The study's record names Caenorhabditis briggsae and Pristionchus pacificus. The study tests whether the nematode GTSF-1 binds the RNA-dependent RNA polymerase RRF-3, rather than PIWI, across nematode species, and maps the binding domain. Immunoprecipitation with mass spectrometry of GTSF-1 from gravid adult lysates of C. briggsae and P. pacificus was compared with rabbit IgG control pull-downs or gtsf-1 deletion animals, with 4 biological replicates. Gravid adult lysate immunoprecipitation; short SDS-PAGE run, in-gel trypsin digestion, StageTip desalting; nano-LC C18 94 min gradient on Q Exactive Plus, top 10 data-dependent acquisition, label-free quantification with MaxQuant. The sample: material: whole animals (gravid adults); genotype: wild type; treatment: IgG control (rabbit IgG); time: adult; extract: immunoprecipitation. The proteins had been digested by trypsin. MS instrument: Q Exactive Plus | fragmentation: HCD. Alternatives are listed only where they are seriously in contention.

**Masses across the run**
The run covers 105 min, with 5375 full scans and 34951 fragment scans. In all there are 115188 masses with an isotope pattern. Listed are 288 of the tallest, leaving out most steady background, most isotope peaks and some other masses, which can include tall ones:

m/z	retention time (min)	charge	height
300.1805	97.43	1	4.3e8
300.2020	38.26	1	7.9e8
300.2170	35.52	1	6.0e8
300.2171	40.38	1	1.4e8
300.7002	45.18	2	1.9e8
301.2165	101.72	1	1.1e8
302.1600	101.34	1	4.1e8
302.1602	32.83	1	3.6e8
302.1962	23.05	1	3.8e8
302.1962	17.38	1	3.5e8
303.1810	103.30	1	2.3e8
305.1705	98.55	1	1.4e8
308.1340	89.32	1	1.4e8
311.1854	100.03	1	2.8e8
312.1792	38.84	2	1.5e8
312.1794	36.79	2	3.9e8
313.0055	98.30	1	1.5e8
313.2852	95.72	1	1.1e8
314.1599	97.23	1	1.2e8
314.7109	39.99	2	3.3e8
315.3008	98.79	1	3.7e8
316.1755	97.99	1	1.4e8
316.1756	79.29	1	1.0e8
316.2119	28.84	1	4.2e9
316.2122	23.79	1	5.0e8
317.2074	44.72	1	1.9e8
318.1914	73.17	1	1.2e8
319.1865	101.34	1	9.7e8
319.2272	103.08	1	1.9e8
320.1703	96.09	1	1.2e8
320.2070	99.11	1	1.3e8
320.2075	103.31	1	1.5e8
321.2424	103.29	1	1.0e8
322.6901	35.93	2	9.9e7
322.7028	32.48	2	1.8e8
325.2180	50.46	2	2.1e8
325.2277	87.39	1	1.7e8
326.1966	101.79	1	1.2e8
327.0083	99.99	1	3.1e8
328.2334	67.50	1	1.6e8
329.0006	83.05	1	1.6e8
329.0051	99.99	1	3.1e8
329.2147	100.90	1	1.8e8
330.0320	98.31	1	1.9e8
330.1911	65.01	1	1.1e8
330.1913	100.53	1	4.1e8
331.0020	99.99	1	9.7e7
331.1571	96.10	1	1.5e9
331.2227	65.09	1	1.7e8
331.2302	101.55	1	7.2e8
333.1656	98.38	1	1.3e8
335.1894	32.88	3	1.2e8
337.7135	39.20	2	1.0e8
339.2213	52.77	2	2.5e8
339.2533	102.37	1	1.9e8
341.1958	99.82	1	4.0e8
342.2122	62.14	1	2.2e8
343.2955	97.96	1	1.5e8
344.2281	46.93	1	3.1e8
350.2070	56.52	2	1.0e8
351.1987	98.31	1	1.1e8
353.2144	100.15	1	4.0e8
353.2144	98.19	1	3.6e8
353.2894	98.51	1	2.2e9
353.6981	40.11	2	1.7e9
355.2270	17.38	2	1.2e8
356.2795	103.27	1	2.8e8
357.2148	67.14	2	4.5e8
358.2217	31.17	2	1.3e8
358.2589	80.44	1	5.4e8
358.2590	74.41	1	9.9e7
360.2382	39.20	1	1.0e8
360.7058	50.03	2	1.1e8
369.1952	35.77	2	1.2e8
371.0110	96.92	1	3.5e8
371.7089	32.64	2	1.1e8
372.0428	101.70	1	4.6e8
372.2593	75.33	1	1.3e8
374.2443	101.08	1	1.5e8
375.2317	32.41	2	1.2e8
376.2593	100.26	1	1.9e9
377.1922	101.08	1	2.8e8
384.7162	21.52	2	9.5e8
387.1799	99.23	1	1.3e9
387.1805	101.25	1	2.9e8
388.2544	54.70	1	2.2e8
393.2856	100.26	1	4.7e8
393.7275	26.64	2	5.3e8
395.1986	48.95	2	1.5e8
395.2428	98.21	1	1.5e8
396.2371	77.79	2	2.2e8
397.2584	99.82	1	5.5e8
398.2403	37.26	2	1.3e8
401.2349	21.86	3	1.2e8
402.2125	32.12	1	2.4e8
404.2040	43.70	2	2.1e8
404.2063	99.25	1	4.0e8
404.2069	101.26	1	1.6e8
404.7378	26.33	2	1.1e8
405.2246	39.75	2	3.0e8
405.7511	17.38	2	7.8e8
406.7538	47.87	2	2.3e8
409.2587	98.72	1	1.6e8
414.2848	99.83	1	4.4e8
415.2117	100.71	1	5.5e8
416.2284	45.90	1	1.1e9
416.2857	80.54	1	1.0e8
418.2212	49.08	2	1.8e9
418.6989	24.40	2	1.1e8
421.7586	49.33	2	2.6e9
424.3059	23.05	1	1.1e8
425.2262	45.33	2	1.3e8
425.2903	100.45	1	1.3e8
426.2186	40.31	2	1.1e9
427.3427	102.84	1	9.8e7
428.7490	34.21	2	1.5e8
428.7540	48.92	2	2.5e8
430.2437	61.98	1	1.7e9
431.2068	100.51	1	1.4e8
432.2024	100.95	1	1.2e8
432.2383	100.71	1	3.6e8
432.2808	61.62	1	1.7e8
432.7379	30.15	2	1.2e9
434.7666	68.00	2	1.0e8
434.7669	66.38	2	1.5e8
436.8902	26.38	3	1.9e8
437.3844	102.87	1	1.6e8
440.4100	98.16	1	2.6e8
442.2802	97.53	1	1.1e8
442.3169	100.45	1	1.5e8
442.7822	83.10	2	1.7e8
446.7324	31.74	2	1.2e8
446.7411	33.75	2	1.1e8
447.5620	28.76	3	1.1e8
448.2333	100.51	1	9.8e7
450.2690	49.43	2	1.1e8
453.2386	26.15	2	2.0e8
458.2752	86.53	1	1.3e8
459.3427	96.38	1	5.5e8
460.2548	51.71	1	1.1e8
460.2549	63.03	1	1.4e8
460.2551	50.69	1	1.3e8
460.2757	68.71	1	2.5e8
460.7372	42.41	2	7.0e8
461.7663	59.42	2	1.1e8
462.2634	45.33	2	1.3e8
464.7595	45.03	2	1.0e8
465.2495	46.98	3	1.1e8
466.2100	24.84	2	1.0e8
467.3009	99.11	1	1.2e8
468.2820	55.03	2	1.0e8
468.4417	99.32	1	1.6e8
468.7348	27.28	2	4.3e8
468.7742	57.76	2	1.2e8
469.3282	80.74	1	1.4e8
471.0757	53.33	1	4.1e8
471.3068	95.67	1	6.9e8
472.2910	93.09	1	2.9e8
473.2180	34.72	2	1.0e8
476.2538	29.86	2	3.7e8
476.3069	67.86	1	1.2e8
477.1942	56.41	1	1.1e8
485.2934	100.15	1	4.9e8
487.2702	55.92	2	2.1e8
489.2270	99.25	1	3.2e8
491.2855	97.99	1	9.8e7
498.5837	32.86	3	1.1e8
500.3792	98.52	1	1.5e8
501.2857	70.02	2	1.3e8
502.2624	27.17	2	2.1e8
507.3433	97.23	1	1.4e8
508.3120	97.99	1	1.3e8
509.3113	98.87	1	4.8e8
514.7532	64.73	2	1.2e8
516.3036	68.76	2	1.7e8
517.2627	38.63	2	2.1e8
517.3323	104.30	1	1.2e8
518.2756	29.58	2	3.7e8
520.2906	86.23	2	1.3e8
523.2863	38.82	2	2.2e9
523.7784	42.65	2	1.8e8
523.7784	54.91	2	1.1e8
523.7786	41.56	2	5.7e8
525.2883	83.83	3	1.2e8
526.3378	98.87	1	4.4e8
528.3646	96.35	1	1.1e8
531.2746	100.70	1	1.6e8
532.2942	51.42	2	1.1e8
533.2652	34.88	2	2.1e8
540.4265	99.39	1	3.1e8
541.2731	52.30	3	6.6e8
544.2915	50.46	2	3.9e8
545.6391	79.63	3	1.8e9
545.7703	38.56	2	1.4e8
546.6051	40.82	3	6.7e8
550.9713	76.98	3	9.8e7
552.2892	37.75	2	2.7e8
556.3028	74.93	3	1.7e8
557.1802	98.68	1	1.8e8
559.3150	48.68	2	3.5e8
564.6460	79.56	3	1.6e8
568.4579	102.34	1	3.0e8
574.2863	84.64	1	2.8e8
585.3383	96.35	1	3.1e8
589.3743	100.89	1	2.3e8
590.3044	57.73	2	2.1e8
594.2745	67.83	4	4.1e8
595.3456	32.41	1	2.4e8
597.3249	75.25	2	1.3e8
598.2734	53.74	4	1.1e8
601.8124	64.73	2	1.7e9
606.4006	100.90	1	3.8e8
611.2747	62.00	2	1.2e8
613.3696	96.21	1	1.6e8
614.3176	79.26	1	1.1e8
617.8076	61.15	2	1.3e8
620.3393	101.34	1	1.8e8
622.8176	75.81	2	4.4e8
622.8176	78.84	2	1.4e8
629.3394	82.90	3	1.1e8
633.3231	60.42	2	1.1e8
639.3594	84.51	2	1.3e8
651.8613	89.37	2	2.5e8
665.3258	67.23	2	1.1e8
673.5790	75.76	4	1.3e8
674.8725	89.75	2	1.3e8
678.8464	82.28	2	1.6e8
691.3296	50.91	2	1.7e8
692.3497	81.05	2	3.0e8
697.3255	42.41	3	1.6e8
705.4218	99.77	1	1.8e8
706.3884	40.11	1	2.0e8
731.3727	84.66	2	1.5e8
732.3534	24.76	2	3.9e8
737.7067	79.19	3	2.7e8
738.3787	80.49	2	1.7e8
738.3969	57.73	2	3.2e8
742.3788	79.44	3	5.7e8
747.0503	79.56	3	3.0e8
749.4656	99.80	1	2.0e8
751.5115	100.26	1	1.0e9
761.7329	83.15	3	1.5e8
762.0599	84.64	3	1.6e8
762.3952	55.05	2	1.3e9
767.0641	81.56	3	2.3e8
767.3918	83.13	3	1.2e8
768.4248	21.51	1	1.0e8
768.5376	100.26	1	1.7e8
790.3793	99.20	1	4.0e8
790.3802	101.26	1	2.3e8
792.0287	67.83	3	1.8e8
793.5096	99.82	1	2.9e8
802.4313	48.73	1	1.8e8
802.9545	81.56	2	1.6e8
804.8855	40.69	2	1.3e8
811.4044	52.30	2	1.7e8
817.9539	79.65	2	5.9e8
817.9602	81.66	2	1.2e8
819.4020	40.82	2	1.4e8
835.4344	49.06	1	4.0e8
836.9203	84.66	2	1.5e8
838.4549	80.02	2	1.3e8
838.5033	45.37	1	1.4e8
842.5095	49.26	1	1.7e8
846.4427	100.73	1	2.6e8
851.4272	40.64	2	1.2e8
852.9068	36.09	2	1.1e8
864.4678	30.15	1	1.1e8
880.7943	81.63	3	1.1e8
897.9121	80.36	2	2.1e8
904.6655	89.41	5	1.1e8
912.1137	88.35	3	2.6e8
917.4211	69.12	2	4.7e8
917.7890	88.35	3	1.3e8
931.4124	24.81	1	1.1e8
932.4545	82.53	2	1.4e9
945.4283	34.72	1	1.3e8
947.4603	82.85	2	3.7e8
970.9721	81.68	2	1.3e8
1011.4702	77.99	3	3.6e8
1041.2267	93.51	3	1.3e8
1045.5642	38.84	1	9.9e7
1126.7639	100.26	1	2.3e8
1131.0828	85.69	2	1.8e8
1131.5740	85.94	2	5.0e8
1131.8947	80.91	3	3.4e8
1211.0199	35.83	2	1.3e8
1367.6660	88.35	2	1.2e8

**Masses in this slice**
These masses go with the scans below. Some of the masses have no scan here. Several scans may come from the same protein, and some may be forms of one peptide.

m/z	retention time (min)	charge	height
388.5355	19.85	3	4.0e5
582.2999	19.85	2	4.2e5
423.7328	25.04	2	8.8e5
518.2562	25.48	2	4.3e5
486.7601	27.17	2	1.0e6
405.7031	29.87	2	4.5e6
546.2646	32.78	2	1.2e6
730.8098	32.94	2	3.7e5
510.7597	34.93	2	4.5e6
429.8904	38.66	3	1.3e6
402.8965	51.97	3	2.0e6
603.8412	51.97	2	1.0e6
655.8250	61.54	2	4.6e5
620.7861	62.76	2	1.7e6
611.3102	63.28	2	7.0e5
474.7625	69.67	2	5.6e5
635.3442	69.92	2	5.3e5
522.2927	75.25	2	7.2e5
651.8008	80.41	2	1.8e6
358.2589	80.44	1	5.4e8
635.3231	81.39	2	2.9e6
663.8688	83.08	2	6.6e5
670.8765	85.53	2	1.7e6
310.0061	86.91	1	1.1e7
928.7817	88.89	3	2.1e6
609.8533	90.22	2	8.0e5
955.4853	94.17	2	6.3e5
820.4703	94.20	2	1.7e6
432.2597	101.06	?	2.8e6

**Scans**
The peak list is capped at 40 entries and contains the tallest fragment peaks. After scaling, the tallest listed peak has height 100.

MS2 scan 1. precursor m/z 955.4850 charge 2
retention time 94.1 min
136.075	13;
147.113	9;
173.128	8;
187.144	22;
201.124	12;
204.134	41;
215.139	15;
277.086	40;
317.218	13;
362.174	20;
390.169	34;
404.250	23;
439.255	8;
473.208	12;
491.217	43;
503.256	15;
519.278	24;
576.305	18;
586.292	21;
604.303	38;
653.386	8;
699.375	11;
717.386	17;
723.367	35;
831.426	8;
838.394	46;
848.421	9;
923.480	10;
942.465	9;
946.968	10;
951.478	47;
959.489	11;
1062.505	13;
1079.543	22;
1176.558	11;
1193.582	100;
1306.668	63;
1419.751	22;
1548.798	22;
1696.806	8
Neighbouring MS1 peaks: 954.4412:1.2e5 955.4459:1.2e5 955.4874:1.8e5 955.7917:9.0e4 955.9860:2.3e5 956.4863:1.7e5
Ions assigned: y1 at 147.113, internal-SL-CO at 173.128, a2 at 187.144, internal-SL at 201.124, y2 at 204.134, b2 at 215.139, internal-M[Oxidation]E at 277.086, y3 at 317.218, b3 at 362.174, internal-LM[Oxidation]E at 390.169, y4 at 404.250, b4-H2O at 473.208, b4 at 491.217, internal-LM[Oxidation]EL at 503.256, y5 at 519.278, a5 at 576.305, b5-H2O at 586.292, b5 at 604.303, b6-CH4SO at 653.386, b6-H2O at 699.375, b6 at 717.386, y7 at 723.367, b7 at 831.426, y8 at 838.394, y15 2+ at 848.421, p-CH4SO 2+ at 923.480, b8-NH3 at 942.465, p-NH3 2+ at 946.968, y9 at 951.478, b8 at 959.489, y10-NH3 at 1062.505, y10 at 1079.543, y11-NH3 at 1176.558, y11 at 1193.582, y12 at 1306.668, y13 at 1419.751, y14 at 1548.798
Plausible peptides:
#1 TLM[Oxidation]ELLNQLDGFDSLGK, very strong
Source protein: Rpt-4 (WBGene00099653, A0A2A6B3R5, Pristionchus pacificus)

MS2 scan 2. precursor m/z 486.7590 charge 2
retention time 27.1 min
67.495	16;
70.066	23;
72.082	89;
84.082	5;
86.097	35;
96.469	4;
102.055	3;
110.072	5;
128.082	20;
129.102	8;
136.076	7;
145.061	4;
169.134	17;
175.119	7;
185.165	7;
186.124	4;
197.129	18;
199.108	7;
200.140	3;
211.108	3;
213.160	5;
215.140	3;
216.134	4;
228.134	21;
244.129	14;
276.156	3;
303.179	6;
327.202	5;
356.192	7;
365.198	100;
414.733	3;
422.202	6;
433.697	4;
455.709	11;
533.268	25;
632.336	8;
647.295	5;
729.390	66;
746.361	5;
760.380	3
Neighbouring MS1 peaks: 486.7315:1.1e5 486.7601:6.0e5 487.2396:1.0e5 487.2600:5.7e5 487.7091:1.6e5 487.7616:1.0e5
Ions assigned: immonium P at 70.066, immonium V at 72.082, immonium E at 102.055, b2 at 145.061, internal-VP-CO at 169.134, y1 at 175.119, internal-VP at 197.129, a3 at 216.134, b3 at 244.129, y2 at 303.179, y6-H2O 2+ at 356.192, y6 2+ at 365.198, y7 2+ at 414.733, y4 at 533.268, y5 at 632.336, y6 at 729.390
Plausible peptides:
#1 SGVPVTEQR, very strong
Source protein: Cee-1 (WBGene00276902, A0A2A6D089, Pristionchus pacificus)

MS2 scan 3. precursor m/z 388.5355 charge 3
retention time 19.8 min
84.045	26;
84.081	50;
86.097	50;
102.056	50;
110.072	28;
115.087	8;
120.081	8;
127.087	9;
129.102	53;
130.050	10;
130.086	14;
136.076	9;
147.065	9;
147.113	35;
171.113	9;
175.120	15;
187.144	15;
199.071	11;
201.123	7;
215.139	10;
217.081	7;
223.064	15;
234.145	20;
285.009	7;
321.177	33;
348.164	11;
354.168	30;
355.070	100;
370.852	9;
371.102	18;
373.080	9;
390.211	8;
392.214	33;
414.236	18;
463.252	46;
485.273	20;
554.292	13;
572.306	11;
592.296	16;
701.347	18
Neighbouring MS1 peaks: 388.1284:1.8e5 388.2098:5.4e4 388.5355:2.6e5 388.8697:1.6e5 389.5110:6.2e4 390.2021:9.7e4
Ions assigned: immonium E-H2O at 84.045, immonium K-NH3 at 84.081, immonium L/I at 86.097, immonium E at 102.056, y1-H2O at 129.102, y1-NH3 at 130.086, y1 at 147.113, y2 at 234.145, y3 at 321.177, y4 at 392.214, b4 at 414.236, y5 at 463.252, b5 at 485.273, b6-H2O at 554.292, b6 at 572.306, y6 at 592.296, b7 at 701.347
Plausible peptides:
#1 KGLDASEAASSK, very strong
Source protein: Uncharacterized protein (WBGene00109242, A0A2A6BKA6, Pristionchus pacificus)

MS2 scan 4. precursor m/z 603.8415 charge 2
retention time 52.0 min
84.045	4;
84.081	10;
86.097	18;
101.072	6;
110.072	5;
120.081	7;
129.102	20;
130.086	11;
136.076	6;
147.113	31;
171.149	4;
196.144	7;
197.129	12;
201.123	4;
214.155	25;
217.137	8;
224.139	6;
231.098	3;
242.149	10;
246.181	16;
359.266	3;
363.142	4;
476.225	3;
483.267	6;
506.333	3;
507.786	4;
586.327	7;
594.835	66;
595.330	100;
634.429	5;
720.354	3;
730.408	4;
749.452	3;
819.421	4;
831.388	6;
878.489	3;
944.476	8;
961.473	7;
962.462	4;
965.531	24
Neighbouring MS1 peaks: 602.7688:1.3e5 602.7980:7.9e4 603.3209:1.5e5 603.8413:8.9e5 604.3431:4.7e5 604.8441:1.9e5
Ions assigned: immonium E-H2O at 84.045, immonium K-NH3 at 84.081, immonium L/I at 86.097, a1 at 101.072, immonium F at 120.081, y1-H2O at 129.102, y1-NH3 at 130.086, y1 at 147.113, internal-LS at 201.123, a2 at 214.155, b2-H2O at 224.139, b2 at 242.149, y2 at 246.181, y3 at 359.266, y8 2+ at 483.267, y4 at 506.333, p-H2O 2+ at 594.835, p-NH3 2+ at 595.330, y5 at 634.429, y6 at 749.452, b7-NH3 at 831.388, y7 at 878.489, b8-NH3 at 944.476, y8 at 965.531
Plausible peptides:
#1 QLSEDKFIVK, very strong
Source protein: Rpt-4 (WBGene00099653, A0A2A6B3R5, Pristionchus pacificus)

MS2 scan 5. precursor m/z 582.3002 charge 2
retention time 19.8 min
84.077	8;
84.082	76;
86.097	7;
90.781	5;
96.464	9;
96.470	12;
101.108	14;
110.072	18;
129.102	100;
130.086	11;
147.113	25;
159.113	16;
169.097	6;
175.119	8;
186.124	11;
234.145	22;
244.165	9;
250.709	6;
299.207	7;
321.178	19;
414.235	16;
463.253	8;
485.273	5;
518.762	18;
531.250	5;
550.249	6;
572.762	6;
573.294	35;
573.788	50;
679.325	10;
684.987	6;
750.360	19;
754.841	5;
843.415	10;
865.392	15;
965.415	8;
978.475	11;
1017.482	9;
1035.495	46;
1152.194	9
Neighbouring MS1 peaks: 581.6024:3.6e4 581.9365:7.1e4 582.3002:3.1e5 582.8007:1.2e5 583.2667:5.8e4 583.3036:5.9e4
Same neutral mass as scan 3, at another charge and at about the same time. The peaks in common include that scan's b4, b5, y1, y2, y3 and y5.
Ions assigned: immonium K-NH3 at 84.082, immonium L/I at 86.097, a1 at 101.108, y1-H2O at 129.102, y1-NH3 at 130.086, y1 at 147.113, b2-NH3 at 169.097, b2 at 186.124, y2 at 234.145, b3 at 299.207, y3 at 321.178, b4 at 414.235, y5 at 463.253, b5 at 485.273, p-H2O 2+ at 573.294, p-NH3 2+ at 573.788, y7 at 679.325, y8 at 750.360, b9 at 843.415, y9 at 865.392, y10 at 978.475, b11 at 1017.482, y11 at 1035.495
Plausible peptides:
#1 KGLDASEAASSK, very strong
Source protein: Uncharacterized protein (WBGene00109242, A0A2A6BKA6, Pristionchus pacificus)

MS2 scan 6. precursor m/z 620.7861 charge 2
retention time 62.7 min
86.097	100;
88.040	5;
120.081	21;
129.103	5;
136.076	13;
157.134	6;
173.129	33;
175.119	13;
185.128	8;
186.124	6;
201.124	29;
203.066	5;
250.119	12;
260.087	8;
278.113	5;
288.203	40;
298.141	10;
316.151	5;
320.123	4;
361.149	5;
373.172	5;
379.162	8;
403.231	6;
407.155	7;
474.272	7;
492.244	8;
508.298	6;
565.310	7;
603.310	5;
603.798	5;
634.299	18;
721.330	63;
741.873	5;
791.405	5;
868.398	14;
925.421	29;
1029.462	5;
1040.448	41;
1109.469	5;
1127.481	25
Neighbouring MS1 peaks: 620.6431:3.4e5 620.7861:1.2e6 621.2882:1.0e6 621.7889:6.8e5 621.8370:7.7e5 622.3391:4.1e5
Ions assigned: immonium L/I at 86.097, immonium D at 88.040, immonium F at 120.081, a2 at 173.129, y1 at 175.119, b2 at 201.124, internal-SD at 203.066, internal-SDG at 260.087, y2 at 288.203, b3-H2O at 298.141, b3 at 316.151, internal-DGF at 320.123, b4 at 373.172, y3 at 403.231, internal-SDGF at 407.155, y4 at 474.272, y5 at 634.299, y6 at 721.330, y7 at 868.398, y8 at 925.421, y9 at 1040.448, y10-H2O at 1109.469, y10 at 1127.481
Plausible peptides:
#1 LSDGFSC[Carbamidomethyl]ADLR, very strong
Source protein: Rpt-4 (WBGene00099653, A0A2A6B3R5, Pristionchus pacificus)

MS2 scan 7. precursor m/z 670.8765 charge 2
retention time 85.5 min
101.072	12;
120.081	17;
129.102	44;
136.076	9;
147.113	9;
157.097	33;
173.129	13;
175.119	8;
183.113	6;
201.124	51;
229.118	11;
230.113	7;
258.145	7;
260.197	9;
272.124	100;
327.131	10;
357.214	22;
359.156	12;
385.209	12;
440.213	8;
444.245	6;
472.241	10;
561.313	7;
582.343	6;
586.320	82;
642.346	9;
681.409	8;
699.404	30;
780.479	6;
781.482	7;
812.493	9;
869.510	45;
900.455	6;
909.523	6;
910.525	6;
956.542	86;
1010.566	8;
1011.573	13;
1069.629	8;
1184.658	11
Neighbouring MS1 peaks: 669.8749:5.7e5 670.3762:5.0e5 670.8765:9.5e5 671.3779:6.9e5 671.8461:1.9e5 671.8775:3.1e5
Ions assigned: a2 at 129.102, y1 at 147.113, b2 at 157.097, internal-IS-CO at 173.129, internal-IS-H2O at 183.113, internal-IS at 201.124, internal-DI at 229.118, internal-ISG at 258.145, y2 at 260.197, b3 at 272.124, internal-PND at 327.131, y3-H2O at 357.214, b4 at 385.209, internal-LPND at 440.213, a5 at 444.245, b5 at 472.241, y5 at 586.320, b7 at 642.346, y6 at 699.404, y7 at 812.493, y8 at 869.510, y9 at 956.542, y10 at 1069.629, y11 at 1184.658
Plausible peptides:
#1 GVDISGLLPNDLK, very strong
Source protein: Uncharacterized protein (WBGene00109242, A0A2A6BKA6, Pristionchus pacificus)

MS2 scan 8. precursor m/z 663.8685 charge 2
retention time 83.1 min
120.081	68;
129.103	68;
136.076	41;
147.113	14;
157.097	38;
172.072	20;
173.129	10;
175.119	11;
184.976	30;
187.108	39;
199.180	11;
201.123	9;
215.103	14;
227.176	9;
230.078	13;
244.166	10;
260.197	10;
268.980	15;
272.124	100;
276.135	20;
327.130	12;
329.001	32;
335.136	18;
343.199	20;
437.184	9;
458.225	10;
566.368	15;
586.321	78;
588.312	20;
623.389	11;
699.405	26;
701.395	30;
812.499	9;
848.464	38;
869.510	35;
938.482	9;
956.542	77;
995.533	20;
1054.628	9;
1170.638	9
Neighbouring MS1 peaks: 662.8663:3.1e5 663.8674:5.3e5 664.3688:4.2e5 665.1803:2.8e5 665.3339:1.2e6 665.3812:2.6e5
Ions assigned: a2 at 129.103, y1 at 147.113, b2 at 157.097, internal-VS at 187.108, internal-LL-CO at 199.180, internal-VD at 215.103, internal-LL at 227.176, internal-ND at 230.078, y2 at 260.197, b3 at 272.124, internal-PND at 327.130, b5 at 458.225, y5 at 586.321, y6 at 699.405, y8 at 869.510, y9 at 956.542, y11 at 1170.638
Plausible peptides:
#1 GVDVSGLLPNDLK, very strong
Source protein: a variant or close relative of Uncharacterized protein (WBGene00109242, A0A2A6BKA6, Pristionchus pacificus)

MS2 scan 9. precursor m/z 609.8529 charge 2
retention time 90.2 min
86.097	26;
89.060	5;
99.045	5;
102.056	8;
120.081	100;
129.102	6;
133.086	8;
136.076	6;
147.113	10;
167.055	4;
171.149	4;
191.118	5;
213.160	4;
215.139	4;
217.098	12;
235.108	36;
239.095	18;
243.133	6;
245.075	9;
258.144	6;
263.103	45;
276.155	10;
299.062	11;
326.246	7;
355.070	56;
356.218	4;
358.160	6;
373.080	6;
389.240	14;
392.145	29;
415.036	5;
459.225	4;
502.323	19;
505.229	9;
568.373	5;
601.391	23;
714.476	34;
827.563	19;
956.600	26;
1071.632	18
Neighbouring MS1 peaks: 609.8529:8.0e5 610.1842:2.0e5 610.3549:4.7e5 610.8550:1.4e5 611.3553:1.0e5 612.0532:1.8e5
Ions assigned: immonium L/I at 86.097, immonium E at 102.056, immonium F at 120.081, y1-H2O at 129.102, y1 at 147.113, internal-LV at 213.160, internal-EL-CO at 215.139, a2 at 235.108, internal-EL at 243.133, internal-DE at 245.075, y2-H2O at 258.144, b2 at 263.103, y2 at 276.155, internal-LLV at 326.246, internal-ELL at 356.218, internal-DEL at 358.160, y3 at 389.240, b3 at 392.145, y4 at 502.323, b4 at 505.229, y5 at 601.391, y6 at 714.476, y7 at 827.563, y8 at 956.600, y9 at 1071.632
Plausible peptides:
#1 FDELLVLLEK, very strong
Source protein: Cee-1 (WBGene00276902, A0A2A6D089, Pristionchus pacificus)

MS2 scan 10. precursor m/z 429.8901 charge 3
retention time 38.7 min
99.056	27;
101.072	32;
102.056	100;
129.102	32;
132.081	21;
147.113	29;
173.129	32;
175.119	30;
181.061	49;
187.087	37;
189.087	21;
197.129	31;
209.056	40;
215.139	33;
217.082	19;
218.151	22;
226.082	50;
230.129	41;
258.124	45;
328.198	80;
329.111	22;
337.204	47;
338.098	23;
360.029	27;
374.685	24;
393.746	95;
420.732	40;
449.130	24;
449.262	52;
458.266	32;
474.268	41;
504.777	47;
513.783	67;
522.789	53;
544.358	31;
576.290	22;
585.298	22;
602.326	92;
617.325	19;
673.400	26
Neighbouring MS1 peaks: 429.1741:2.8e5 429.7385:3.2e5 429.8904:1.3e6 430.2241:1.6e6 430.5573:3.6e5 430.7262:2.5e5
Ions assigned: immonium Q at 101.072, a1 at 102.056, y1-H2O at 129.102, y1 at 147.113, b2-H2O at 226.082, y5-H2O 2+ at 328.198, y5 2+ at 337.204, y6 2+ at 393.746, y7-H2O 2+ at 449.262, y7 2+ at 458.266, y8-H2O 2+ at 513.783, y8 2+ at 522.789, y4 at 544.358, y5 at 673.400
Plausible peptides:
#1 ENEELEQLRK, very strong
Source protein: Uncharacterized protein (WBGene00109242, A0A2A6BKA6, Pristionchus pacificus)

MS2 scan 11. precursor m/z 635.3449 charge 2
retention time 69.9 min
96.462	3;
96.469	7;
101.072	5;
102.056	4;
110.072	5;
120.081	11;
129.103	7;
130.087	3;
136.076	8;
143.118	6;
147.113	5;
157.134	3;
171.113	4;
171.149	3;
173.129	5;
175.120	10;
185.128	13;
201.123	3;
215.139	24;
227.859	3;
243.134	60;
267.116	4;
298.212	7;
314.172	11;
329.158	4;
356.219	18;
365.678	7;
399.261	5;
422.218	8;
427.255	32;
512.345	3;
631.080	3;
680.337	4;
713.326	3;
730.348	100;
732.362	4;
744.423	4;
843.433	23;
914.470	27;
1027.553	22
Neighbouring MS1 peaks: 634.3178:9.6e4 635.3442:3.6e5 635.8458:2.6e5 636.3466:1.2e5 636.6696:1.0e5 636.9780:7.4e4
Ions assigned: immonium Q at 101.072, immonium E at 102.056, internal-IA-CO at 157.134, y1 at 175.120, internal-IA at 185.128, a2 at 215.139, b2 at 243.134, internal-IAL at 298.212, internal-EIA at 314.172, b3 at 356.219, y6 2+ at 365.678, a4 at 399.261, y7 2+ at 422.218, b4 at 427.255, y6-NH3 at 713.326, y6 at 730.348, y7 at 843.433, y8 at 914.470, y9 at 1027.553
Plausible peptides:
#1 IEIALPNEQSR, very strong
Source protein: Rpt-4 (WBGene00099653, A0A2A6B3R5, Pristionchus pacificus)

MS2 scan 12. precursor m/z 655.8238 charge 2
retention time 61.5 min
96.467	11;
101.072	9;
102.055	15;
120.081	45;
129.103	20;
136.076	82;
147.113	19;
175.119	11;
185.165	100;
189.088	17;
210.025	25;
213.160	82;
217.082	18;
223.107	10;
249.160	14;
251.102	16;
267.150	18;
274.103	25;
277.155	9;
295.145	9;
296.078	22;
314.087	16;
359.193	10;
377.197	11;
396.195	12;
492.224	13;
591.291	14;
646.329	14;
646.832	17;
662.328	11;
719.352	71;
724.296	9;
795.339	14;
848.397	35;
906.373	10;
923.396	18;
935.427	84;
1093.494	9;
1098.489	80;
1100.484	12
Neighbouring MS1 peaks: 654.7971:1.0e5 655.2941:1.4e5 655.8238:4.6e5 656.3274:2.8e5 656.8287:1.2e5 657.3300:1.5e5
Ions assigned: immonium E at 102.055, immonium Y at 136.076, y1 at 175.119, a2 at 185.165, internal-SE-CO at 189.088, b2 at 213.160, internal-SE at 217.082, internal-YS-CO at 223.107, internal-LY-CO at 249.160, internal-YS at 251.102, internal-SEG at 274.103, internal-LY at 277.155, y3 at 377.197, y4 at 492.224, y5 at 591.291, y6 at 662.328, y7 at 719.352, y8 at 848.397, y9 at 935.427, y10 at 1098.489
Plausible peptides:
#1 VLYSEGAVDMAR, very strong
Source protein: Cee-1 (WBGene00276902, A0A2A6D089, Pristionchus pacificus)

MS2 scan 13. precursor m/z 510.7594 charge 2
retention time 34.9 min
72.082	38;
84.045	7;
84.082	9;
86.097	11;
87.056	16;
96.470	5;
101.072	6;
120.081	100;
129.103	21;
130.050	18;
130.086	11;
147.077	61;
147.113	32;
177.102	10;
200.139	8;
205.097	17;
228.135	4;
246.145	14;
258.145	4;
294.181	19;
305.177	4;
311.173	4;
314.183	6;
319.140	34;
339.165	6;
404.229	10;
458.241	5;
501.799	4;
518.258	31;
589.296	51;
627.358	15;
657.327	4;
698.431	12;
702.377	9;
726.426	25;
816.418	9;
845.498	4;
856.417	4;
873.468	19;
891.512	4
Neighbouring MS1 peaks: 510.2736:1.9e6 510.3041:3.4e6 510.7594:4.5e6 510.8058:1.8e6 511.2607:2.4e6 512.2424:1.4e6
Ions assigned: immonium E-H2O at 84.045, immonium K-NH3 at 84.082, immonium L/I at 86.097, immonium N at 87.056, immonium Q at 101.072, immonium F at 120.081, y1-H2O at 129.103, y1-NH3 at 130.086, y1 at 147.113, a2 at 177.102, internal-NL-CO at 200.139, b2 at 205.097, internal-NL at 228.135, y2-H2O at 258.145, b3 at 319.140, y5 at 518.258, y6 at 589.296, y7 at 702.377, y8 at 816.418, y9-NH3 at 856.417
Plausible peptides:
#1 FGNLAGGQEK, very strong
Source protein: Uncharacterized protein (WBGene00109242, A0A2A6BKA6, Pristionchus pacificus)

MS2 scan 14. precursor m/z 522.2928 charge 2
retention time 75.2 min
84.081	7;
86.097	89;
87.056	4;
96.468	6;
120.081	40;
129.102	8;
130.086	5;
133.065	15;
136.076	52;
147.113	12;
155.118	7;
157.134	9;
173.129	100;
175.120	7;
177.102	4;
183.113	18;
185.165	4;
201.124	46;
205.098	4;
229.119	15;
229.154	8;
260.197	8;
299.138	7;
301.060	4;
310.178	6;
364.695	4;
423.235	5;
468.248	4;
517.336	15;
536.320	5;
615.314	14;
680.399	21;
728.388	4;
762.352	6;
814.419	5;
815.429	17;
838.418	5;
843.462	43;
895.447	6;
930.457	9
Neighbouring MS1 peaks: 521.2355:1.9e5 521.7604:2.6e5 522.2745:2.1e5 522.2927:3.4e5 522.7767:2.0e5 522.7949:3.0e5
Ions assigned: immonium K-NH3 at 84.081, immonium L/I at 86.097, y1-H2O at 129.102, y1-NH3 at 130.086, immonium Y at 136.076, y1 at 147.113, a2 at 173.129, b2-H2O at 183.113, b2 at 201.124, y2 at 260.197, y5 at 517.336, y6 at 680.399, y7 at 843.462
Plausible peptides:
#1 SLYYGSILK, very strong
Source protein: Cnx-1 (WBGene00118130, A0A2A6CHY3, Pristionchus pacificus)
Probable second peptide in the scan: LDSIFGTYK (2+, m/z 522.27): b2 at 229.119, y2 at 310.178, y4 at 468.248, y5 at 615.314, y7 at 815.429, y8 at 930.457

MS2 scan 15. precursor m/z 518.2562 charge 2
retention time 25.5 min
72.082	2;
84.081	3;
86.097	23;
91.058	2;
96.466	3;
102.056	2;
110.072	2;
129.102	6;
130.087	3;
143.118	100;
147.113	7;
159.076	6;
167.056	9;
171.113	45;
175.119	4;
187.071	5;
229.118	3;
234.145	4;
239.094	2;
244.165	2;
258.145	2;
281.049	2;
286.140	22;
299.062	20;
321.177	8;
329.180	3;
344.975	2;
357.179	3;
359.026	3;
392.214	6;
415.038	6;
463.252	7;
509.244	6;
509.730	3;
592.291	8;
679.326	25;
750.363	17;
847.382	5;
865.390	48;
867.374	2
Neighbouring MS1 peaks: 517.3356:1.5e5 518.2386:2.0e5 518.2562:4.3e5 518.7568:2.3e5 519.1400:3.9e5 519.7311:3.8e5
Relative to scan 3, the neutral mass is about 128.09 Da lighter. Shared peaks include that scan's y1, y2, y3, y4, y5 and y6. Shifted by that mass: scan 3's b5 to 357.179 (b4 here).
Ions assigned: immonium K-NH3 at 84.081, immonium L/I at 86.097, immonium E at 102.056, y1-H2O at 129.102, y1-NH3 at 130.087, a2 at 143.118, y1 at 147.113, internal-AS at 159.076, b2 at 171.113, internal-DA at 187.071, internal-LD at 229.118, y2 at 234.145, a3 at 258.145, b3 at 286.140, y3 at 321.177, a4 at 329.180, b4 at 357.179, y4 at 392.214, y5 at 463.252, p-H2O 2+ at 509.244, y6 at 592.291, y7 at 679.326, y8 at 750.363, y9-H2O at 847.382, y9 at 865.390
Plausible peptides:
#1 GLDASEAASSK, strong
Source protein: Uncharacterized protein (WBGene00109242, A0A2A6BKA6, Pristionchus pacificus)

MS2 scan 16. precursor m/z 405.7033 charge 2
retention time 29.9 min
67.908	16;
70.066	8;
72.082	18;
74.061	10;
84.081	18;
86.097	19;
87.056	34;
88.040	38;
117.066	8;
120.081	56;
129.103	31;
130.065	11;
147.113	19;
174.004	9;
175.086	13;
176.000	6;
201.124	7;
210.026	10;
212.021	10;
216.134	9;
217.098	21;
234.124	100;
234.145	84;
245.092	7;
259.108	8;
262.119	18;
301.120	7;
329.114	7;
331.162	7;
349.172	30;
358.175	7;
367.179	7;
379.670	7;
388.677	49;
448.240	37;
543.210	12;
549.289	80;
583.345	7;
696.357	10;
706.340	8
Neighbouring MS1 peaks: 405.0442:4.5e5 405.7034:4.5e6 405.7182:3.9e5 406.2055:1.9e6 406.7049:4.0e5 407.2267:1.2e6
Ions assigned: immonium V at 72.082, immonium T at 74.061, immonium K-NH3 at 84.081, a1 at 87.056, immonium D at 88.040, immonium F at 120.081, y1-H2O at 129.103, y1 at 147.113, internal-TV at 201.124, y2-H2O at 216.134, a2 at 234.124, y2 at 234.145, b2-NH3 at 245.092, b2 at 262.119, y3-H2O at 331.162, y3 at 349.172, y4 at 448.240, y5 at 549.289, y6 at 696.357
Plausible peptides:
#1 NFTVDSK, very strong
Source protein: Uncharacterized protein (WBGene00109242, A0A2A6BKA6, Pristionchus pacificus)

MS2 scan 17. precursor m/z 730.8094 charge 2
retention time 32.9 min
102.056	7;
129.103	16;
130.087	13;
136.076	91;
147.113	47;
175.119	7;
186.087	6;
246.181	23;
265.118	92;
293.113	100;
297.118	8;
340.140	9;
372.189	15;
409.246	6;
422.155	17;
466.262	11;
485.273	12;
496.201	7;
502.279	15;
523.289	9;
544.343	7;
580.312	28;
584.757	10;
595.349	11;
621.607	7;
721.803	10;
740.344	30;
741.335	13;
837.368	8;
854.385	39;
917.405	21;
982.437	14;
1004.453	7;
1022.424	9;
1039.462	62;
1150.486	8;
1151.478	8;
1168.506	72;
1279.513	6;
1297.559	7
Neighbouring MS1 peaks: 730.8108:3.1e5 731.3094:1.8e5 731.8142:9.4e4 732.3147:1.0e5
Ions assigned: immonium E at 102.056, y1-H2O at 129.103, y1-NH3 at 130.087, immonium Y at 136.076, y1 at 147.113, internal-GQ at 186.087, y2 at 246.181, a2 at 265.118, b2 at 293.113, y3 at 409.246, b3 at 422.155, y4 at 466.262, y5 at 523.289, y6 at 580.312, y11 2+ at 584.757, p-H2O 2+ at 721.803, y7 at 740.344, y8-NH3 at 837.368, y8 at 854.385, y9 at 982.437, y10 at 1039.462, y11-H2O at 1150.486, y11-NH3 at 1151.478, y11 at 1168.506, y12 at 1297.559
Plausible peptides:
#1 YEEGQNC[Carbamidomethyl]GGGYVK, very strong
Source protein: Cnx-1 (WBGene00118130, A0A2A6CHY3, Pristionchus pacificus)

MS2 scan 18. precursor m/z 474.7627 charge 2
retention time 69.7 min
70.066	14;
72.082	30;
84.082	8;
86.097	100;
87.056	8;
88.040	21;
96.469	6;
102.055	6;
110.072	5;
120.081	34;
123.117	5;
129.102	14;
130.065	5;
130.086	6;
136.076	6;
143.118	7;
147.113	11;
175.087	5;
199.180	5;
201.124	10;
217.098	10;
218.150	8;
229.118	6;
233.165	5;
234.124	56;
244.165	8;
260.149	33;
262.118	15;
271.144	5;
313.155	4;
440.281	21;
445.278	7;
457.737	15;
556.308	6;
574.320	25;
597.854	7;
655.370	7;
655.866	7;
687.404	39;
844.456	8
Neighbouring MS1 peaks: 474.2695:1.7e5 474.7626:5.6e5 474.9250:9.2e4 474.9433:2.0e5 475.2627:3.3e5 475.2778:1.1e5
Ions assigned: immonium K-NH3 at 84.082, immonium L/I at 86.097, a1 at 87.056, immonium E at 102.055, immonium F at 120.081, y1-H2O at 129.102, y1-NH3 at 130.086, y1 at 147.113, y2-NH3 at 201.124, y2 at 218.150, a2 at 234.124, b2 at 262.118, y4 at 445.278, y5-H2O at 556.308, y5 at 574.320, y6 at 687.404
Plausible peptides:
#1 NFIENLAK, very strong
Source protein: palmitoyl-protein hydrolase (WBGene00094751, A0A2A6BV67, Pristionchus pacificus)

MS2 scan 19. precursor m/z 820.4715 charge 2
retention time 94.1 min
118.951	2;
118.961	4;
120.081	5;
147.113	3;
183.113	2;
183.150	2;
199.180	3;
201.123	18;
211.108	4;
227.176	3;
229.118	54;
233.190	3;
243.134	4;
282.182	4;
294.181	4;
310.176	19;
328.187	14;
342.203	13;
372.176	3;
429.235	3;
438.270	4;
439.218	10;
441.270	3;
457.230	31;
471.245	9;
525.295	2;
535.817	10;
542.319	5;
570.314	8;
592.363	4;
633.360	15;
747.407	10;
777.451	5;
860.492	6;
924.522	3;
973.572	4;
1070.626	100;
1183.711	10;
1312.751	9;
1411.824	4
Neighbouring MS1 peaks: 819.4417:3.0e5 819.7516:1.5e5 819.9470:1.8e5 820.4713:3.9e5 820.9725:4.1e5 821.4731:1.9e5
Ions assigned: immonium F at 120.081, y1 at 147.113, internal-LL-CO at 199.180, a2 at 201.123, b2-H2O at 211.108, internal-LL at 227.176, b2 at 229.118, internal-EL at 243.134, y2 at 294.181, b3-H2O at 310.176, b3 at 328.187, internal-VEL at 342.203, a4 at 429.235, internal-PLLN at 438.270, b4-H2O at 439.218, internal-VVEL at 441.270, b4 at 457.230, y9 2+ at 535.817, a5 at 542.319, b5 at 570.314, y10 2+ at 592.363, y5 at 633.360, y6 at 747.407, y7 at 860.492, y8 at 973.572, y9 at 1070.626, y10 at 1183.711, y11 at 1312.751, y12 at 1411.824
Plausible peptides:
#1 EVVELPLLNPELFK, very strong
Source protein: Rpt-4 (WBGene00099653, A0A2A6B3R5, Pristionchus pacificus)

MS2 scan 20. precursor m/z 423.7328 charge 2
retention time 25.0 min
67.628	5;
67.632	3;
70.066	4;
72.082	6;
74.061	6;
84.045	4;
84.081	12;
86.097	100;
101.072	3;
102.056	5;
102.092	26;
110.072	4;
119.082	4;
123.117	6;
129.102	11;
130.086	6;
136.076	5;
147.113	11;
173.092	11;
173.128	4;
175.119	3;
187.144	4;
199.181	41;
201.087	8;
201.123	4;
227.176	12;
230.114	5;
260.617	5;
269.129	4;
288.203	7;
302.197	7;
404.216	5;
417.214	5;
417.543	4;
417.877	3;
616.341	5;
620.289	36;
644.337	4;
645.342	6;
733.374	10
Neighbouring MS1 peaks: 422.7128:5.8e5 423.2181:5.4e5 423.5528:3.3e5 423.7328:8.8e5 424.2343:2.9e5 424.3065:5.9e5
Ions assigned: immonium E-H2O at 84.045, immonium K-NH3 at 84.081, immonium L/I at 86.097, immonium E at 102.056, y1-H2O at 129.102, y1-NH3 at 130.086, y1 at 147.113, internal-AE-CO at 173.092, internal-LS-CO at 173.128, a2 at 199.181, internal-AE at 201.087, internal-LS at 201.123, b2 at 227.176, y4 at 404.216, y6 at 620.289, y7 at 733.374
Plausible peptides:
#1 LLSEGAEK, strong
Source protein: Cnx-1 (WBGene00118130, A0A2A6CHY3, Pristionchus pacificus)

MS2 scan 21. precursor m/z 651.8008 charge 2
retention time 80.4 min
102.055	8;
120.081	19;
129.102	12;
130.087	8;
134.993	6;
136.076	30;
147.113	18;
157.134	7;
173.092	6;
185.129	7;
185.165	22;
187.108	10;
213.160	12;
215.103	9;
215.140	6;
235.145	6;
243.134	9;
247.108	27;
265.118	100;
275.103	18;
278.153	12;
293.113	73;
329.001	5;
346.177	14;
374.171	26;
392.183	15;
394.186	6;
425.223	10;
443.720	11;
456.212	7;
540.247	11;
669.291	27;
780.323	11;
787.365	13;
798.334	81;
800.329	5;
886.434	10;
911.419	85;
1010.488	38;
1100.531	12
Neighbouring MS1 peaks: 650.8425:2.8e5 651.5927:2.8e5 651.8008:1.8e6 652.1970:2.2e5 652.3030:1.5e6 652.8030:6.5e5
Ions assigned: a1 at 102.055, immonium F at 120.081, y1-H2O at 129.102, y1-NH3 at 130.087, immonium Y at 136.076, y1 at 147.113, internal-VI-CO at 185.165, internal-VI at 213.160, internal-IE-CO at 215.140, internal-IE at 243.134, a2 at 265.118, b2-H2O at 275.103, y2 at 278.153, b2 at 293.113, b3-H2O at 374.171, b3 at 392.183, y3 at 425.223, y7 2+ at 456.212, y4 at 540.247, y5 at 669.291, y6-H2O at 780.323, y6 at 798.334, y7 at 911.419, y8 at 1010.488
Plausible peptides:
#1 EYVIEEDFMK, very strong
Source protein: Rpt-4 (WBGene00099653, A0A2A6B3R5, Pristionchus pacificus)

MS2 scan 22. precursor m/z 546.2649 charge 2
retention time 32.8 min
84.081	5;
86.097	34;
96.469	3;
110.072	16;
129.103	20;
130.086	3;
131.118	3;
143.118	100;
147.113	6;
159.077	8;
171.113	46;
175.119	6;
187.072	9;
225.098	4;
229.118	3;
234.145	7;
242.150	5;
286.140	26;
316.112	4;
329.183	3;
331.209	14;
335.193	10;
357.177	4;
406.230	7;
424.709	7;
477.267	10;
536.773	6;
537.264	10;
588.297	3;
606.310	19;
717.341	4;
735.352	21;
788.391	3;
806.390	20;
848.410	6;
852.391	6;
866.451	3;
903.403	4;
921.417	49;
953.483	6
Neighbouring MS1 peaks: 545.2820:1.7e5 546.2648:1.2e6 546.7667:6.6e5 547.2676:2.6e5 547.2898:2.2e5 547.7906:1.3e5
Ions assigned: immonium K-NH3 at 84.081, immonium L/I at 86.097, y1-H2O at 129.103, y1-NH3 at 130.086, a2 at 143.118, y1 at 147.113, internal-DA-CO at 159.077, b2 at 171.113, internal-DA at 187.072, internal-LD at 229.118, y2 at 234.145, b3 at 286.140, internal-DAE at 316.112, a4 at 329.183, y3 at 335.193, b4 at 357.177, y4 at 406.230, y5 at 477.267, p-H2O 2+ at 537.264, y6-H2O at 588.297, y6 at 606.310, y7-H2O at 717.341, y7 at 735.352, y8 at 806.390, y9-H2O at 903.403, y9 at 921.417
Plausible peptides:
#1 GLDAEEAATSK, very strong
Source protein: a variant or close relative of Uncharacterized protein (WBGene00109242, A0A2A6BKA6, Pristionchus pacificus)

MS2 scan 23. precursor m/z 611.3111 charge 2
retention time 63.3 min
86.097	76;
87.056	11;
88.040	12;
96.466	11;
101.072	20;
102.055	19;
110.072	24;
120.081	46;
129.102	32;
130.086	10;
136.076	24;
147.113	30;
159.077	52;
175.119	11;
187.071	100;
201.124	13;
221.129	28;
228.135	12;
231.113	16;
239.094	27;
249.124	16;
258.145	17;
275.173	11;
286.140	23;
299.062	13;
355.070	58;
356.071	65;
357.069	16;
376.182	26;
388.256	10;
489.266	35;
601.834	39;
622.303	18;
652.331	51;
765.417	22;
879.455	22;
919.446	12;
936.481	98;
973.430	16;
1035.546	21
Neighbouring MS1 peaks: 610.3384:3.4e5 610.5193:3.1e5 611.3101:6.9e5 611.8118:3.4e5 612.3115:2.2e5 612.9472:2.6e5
Ions assigned: immonium L/I at 86.097, immonium N at 87.056, a1 at 88.040, y1-H2O at 129.102, y1-NH3 at 130.086, immonium Y at 136.076, y1 at 147.113, a2 at 159.077, b2 at 187.071, internal-NL at 228.135, a3 at 258.145, b3 at 286.140, y3 at 376.182, y4 at 489.266, y5 at 652.331, y6 at 765.417, y7 at 879.455, y8-NH3 at 919.446, y8 at 936.481, y9 at 1035.546
Plausible peptides:
#1 DAVGNLYLNDK, very strong
Source protein: Multifunctional fusion protein (WBGene00277188, A0A2A6CYI9, Pristionchus pacificus)

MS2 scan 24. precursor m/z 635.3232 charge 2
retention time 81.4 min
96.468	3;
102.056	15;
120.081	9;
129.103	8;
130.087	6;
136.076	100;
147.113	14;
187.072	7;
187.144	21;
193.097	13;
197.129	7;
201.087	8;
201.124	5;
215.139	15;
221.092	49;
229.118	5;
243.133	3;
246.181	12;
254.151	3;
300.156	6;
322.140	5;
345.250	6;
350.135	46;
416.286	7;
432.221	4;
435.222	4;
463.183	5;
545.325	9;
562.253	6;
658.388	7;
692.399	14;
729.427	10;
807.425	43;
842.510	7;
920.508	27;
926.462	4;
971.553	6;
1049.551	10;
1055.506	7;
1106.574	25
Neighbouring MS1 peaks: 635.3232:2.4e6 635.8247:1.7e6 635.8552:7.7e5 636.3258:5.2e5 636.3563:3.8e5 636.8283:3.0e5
Ions assigned: immonium E at 102.056, immonium F at 120.081, y1-H2O at 129.103, y1-NH3 at 130.087, immonium Y at 136.076, y1 at 147.113, internal-GE at 187.072, a2 at 193.097, internal-EA at 201.087, internal-ID-CO at 201.124, internal-EI-CO at 215.139, b2 at 221.092, internal-ID at 229.118, internal-EI at 243.133, y2 at 246.181, internal-GEI at 300.156, a3 at 322.140, y3 at 345.250, b3 at 350.135, y4 at 416.286, internal-DFEA at 463.183, y5 at 545.325, y6 at 692.399, y7 at 807.425, y8 at 920.508, y9 at 1049.551, y10 at 1106.574
Plausible peptides:
#1 YGEIDFEAVVK, very strong
Source protein: Rpt-4 (WBGene00099653, A0A2A6B3R5, Pristionchus pacificus)

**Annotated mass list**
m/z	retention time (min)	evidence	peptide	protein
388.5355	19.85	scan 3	KGLDASEAASSK	Uncharacterized protein (A0A2A6BKA6)
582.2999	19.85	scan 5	KGLDASEAASSK	Uncharacterized protein (A0A2A6BKA6)
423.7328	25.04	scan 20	LLSEGAEK	Cnx-1 (A0A2A6CHY3)
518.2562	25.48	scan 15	GLDASEAASSK	Uncharacterized protein (A0A2A6BKA6)
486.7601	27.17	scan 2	SGVPVTEQR	Cee-1 (A0A2A6D089)
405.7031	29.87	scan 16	NFTVDSK	Uncharacterized protein (A0A2A6BKA6)
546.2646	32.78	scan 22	GLDAEEAATSK	a variant or close relative of Uncharacterized protein (A0A2A6BKA6)
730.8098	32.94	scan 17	YEEGQNC[Carbamidomethyl]GGGYVK	Cnx-1 (A0A2A6CHY3)
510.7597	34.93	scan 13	FGNLAGGQEK	Uncharacterized protein (A0A2A6BKA6)
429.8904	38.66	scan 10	ENEELEQLRK	Uncharacterized protein (A0A2A6BKA6)
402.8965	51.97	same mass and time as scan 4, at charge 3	QLSEDKFIVK	Rpt-4 (A0A2A6B3R5)
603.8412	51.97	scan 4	QLSEDKFIVK	Rpt-4 (A0A2A6B3R5)
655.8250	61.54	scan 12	VLYSEGAVDMAR	Cee-1 (A0A2A6D089)
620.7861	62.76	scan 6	LSDGFSC[Carbamidomethyl]ADLR	Rpt-4 (A0A2A6B3R5)
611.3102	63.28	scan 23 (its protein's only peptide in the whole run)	DAVGNLYLNDK	Multifunctional fusion protein (A0A2A6CYI9) (rests on one peptide)
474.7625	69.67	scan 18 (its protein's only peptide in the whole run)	NFIENLAK	palmitoyl-protein hydrolase (A0A2A6BV67) (rests on one peptide)
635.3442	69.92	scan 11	IEIALPNEQSR	Rpt-4 (A0A2A6B3R5)
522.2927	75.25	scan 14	SLYYGSILK	Cnx-1 (A0A2A6CHY3)
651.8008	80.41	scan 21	EYVIEEDFMK	Rpt-4 (A0A2A6B3R5)
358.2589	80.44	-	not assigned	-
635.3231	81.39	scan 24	YGEIDFEAVVK	Rpt-4 (A0A2A6B3R5)
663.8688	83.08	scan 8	GVDVSGLLPNDLK	a variant or close relative of Uncharacterized protein (A0A2A6BKA6)
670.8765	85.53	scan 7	GVDISGLLPNDLK	Uncharacterized protein (A0A2A6BKA6)
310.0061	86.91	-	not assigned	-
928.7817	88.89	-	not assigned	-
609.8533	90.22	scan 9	FDELLVLLEK	Cee-1 (A0A2A6D089)
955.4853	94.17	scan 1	TLM[Oxidation]ELLNQLDGFDSLGK	Rpt-4 (A0A2A6B3R5)
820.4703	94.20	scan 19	EVVELPLLNPELFK	Rpt-4 (A0A2A6B3R5)
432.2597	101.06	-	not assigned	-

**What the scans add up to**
- Scans 1, 4, 6, 11, 19, 21 and 24: 7 peptides of Rpt-4 (WBGene00099653, A0A2A6B3R5, Pristionchus pacificus). These scans cover residues 514-523, 598-611, 707-723, 750-760, 774-795 and 811-820 of its 840 residues.
- Scans 2, 9 and 12: 3 peptides of Cee-1 (WBGene00276902, A0A2A6D089, Pristionchus pacificus). These scans cover residues 40-49, 77-85 and 146-157 of its 352 residues.
- Scans 3, 5, 7, 8, 10, 13, 15, 16 and 22: 8 peptides of Uncharacterized protein (WBGene00109242, A0A2A6BKA6, Pristionchus pacificus) or of its close relatives.
- Scans 14, 17 and 20: 3 peptides of Cnx-1 (WBGene00118130, A0A2A6CHY3, Pristionchus pacificus). These scans cover residues 166-186 and 268-276 of its 687 residues.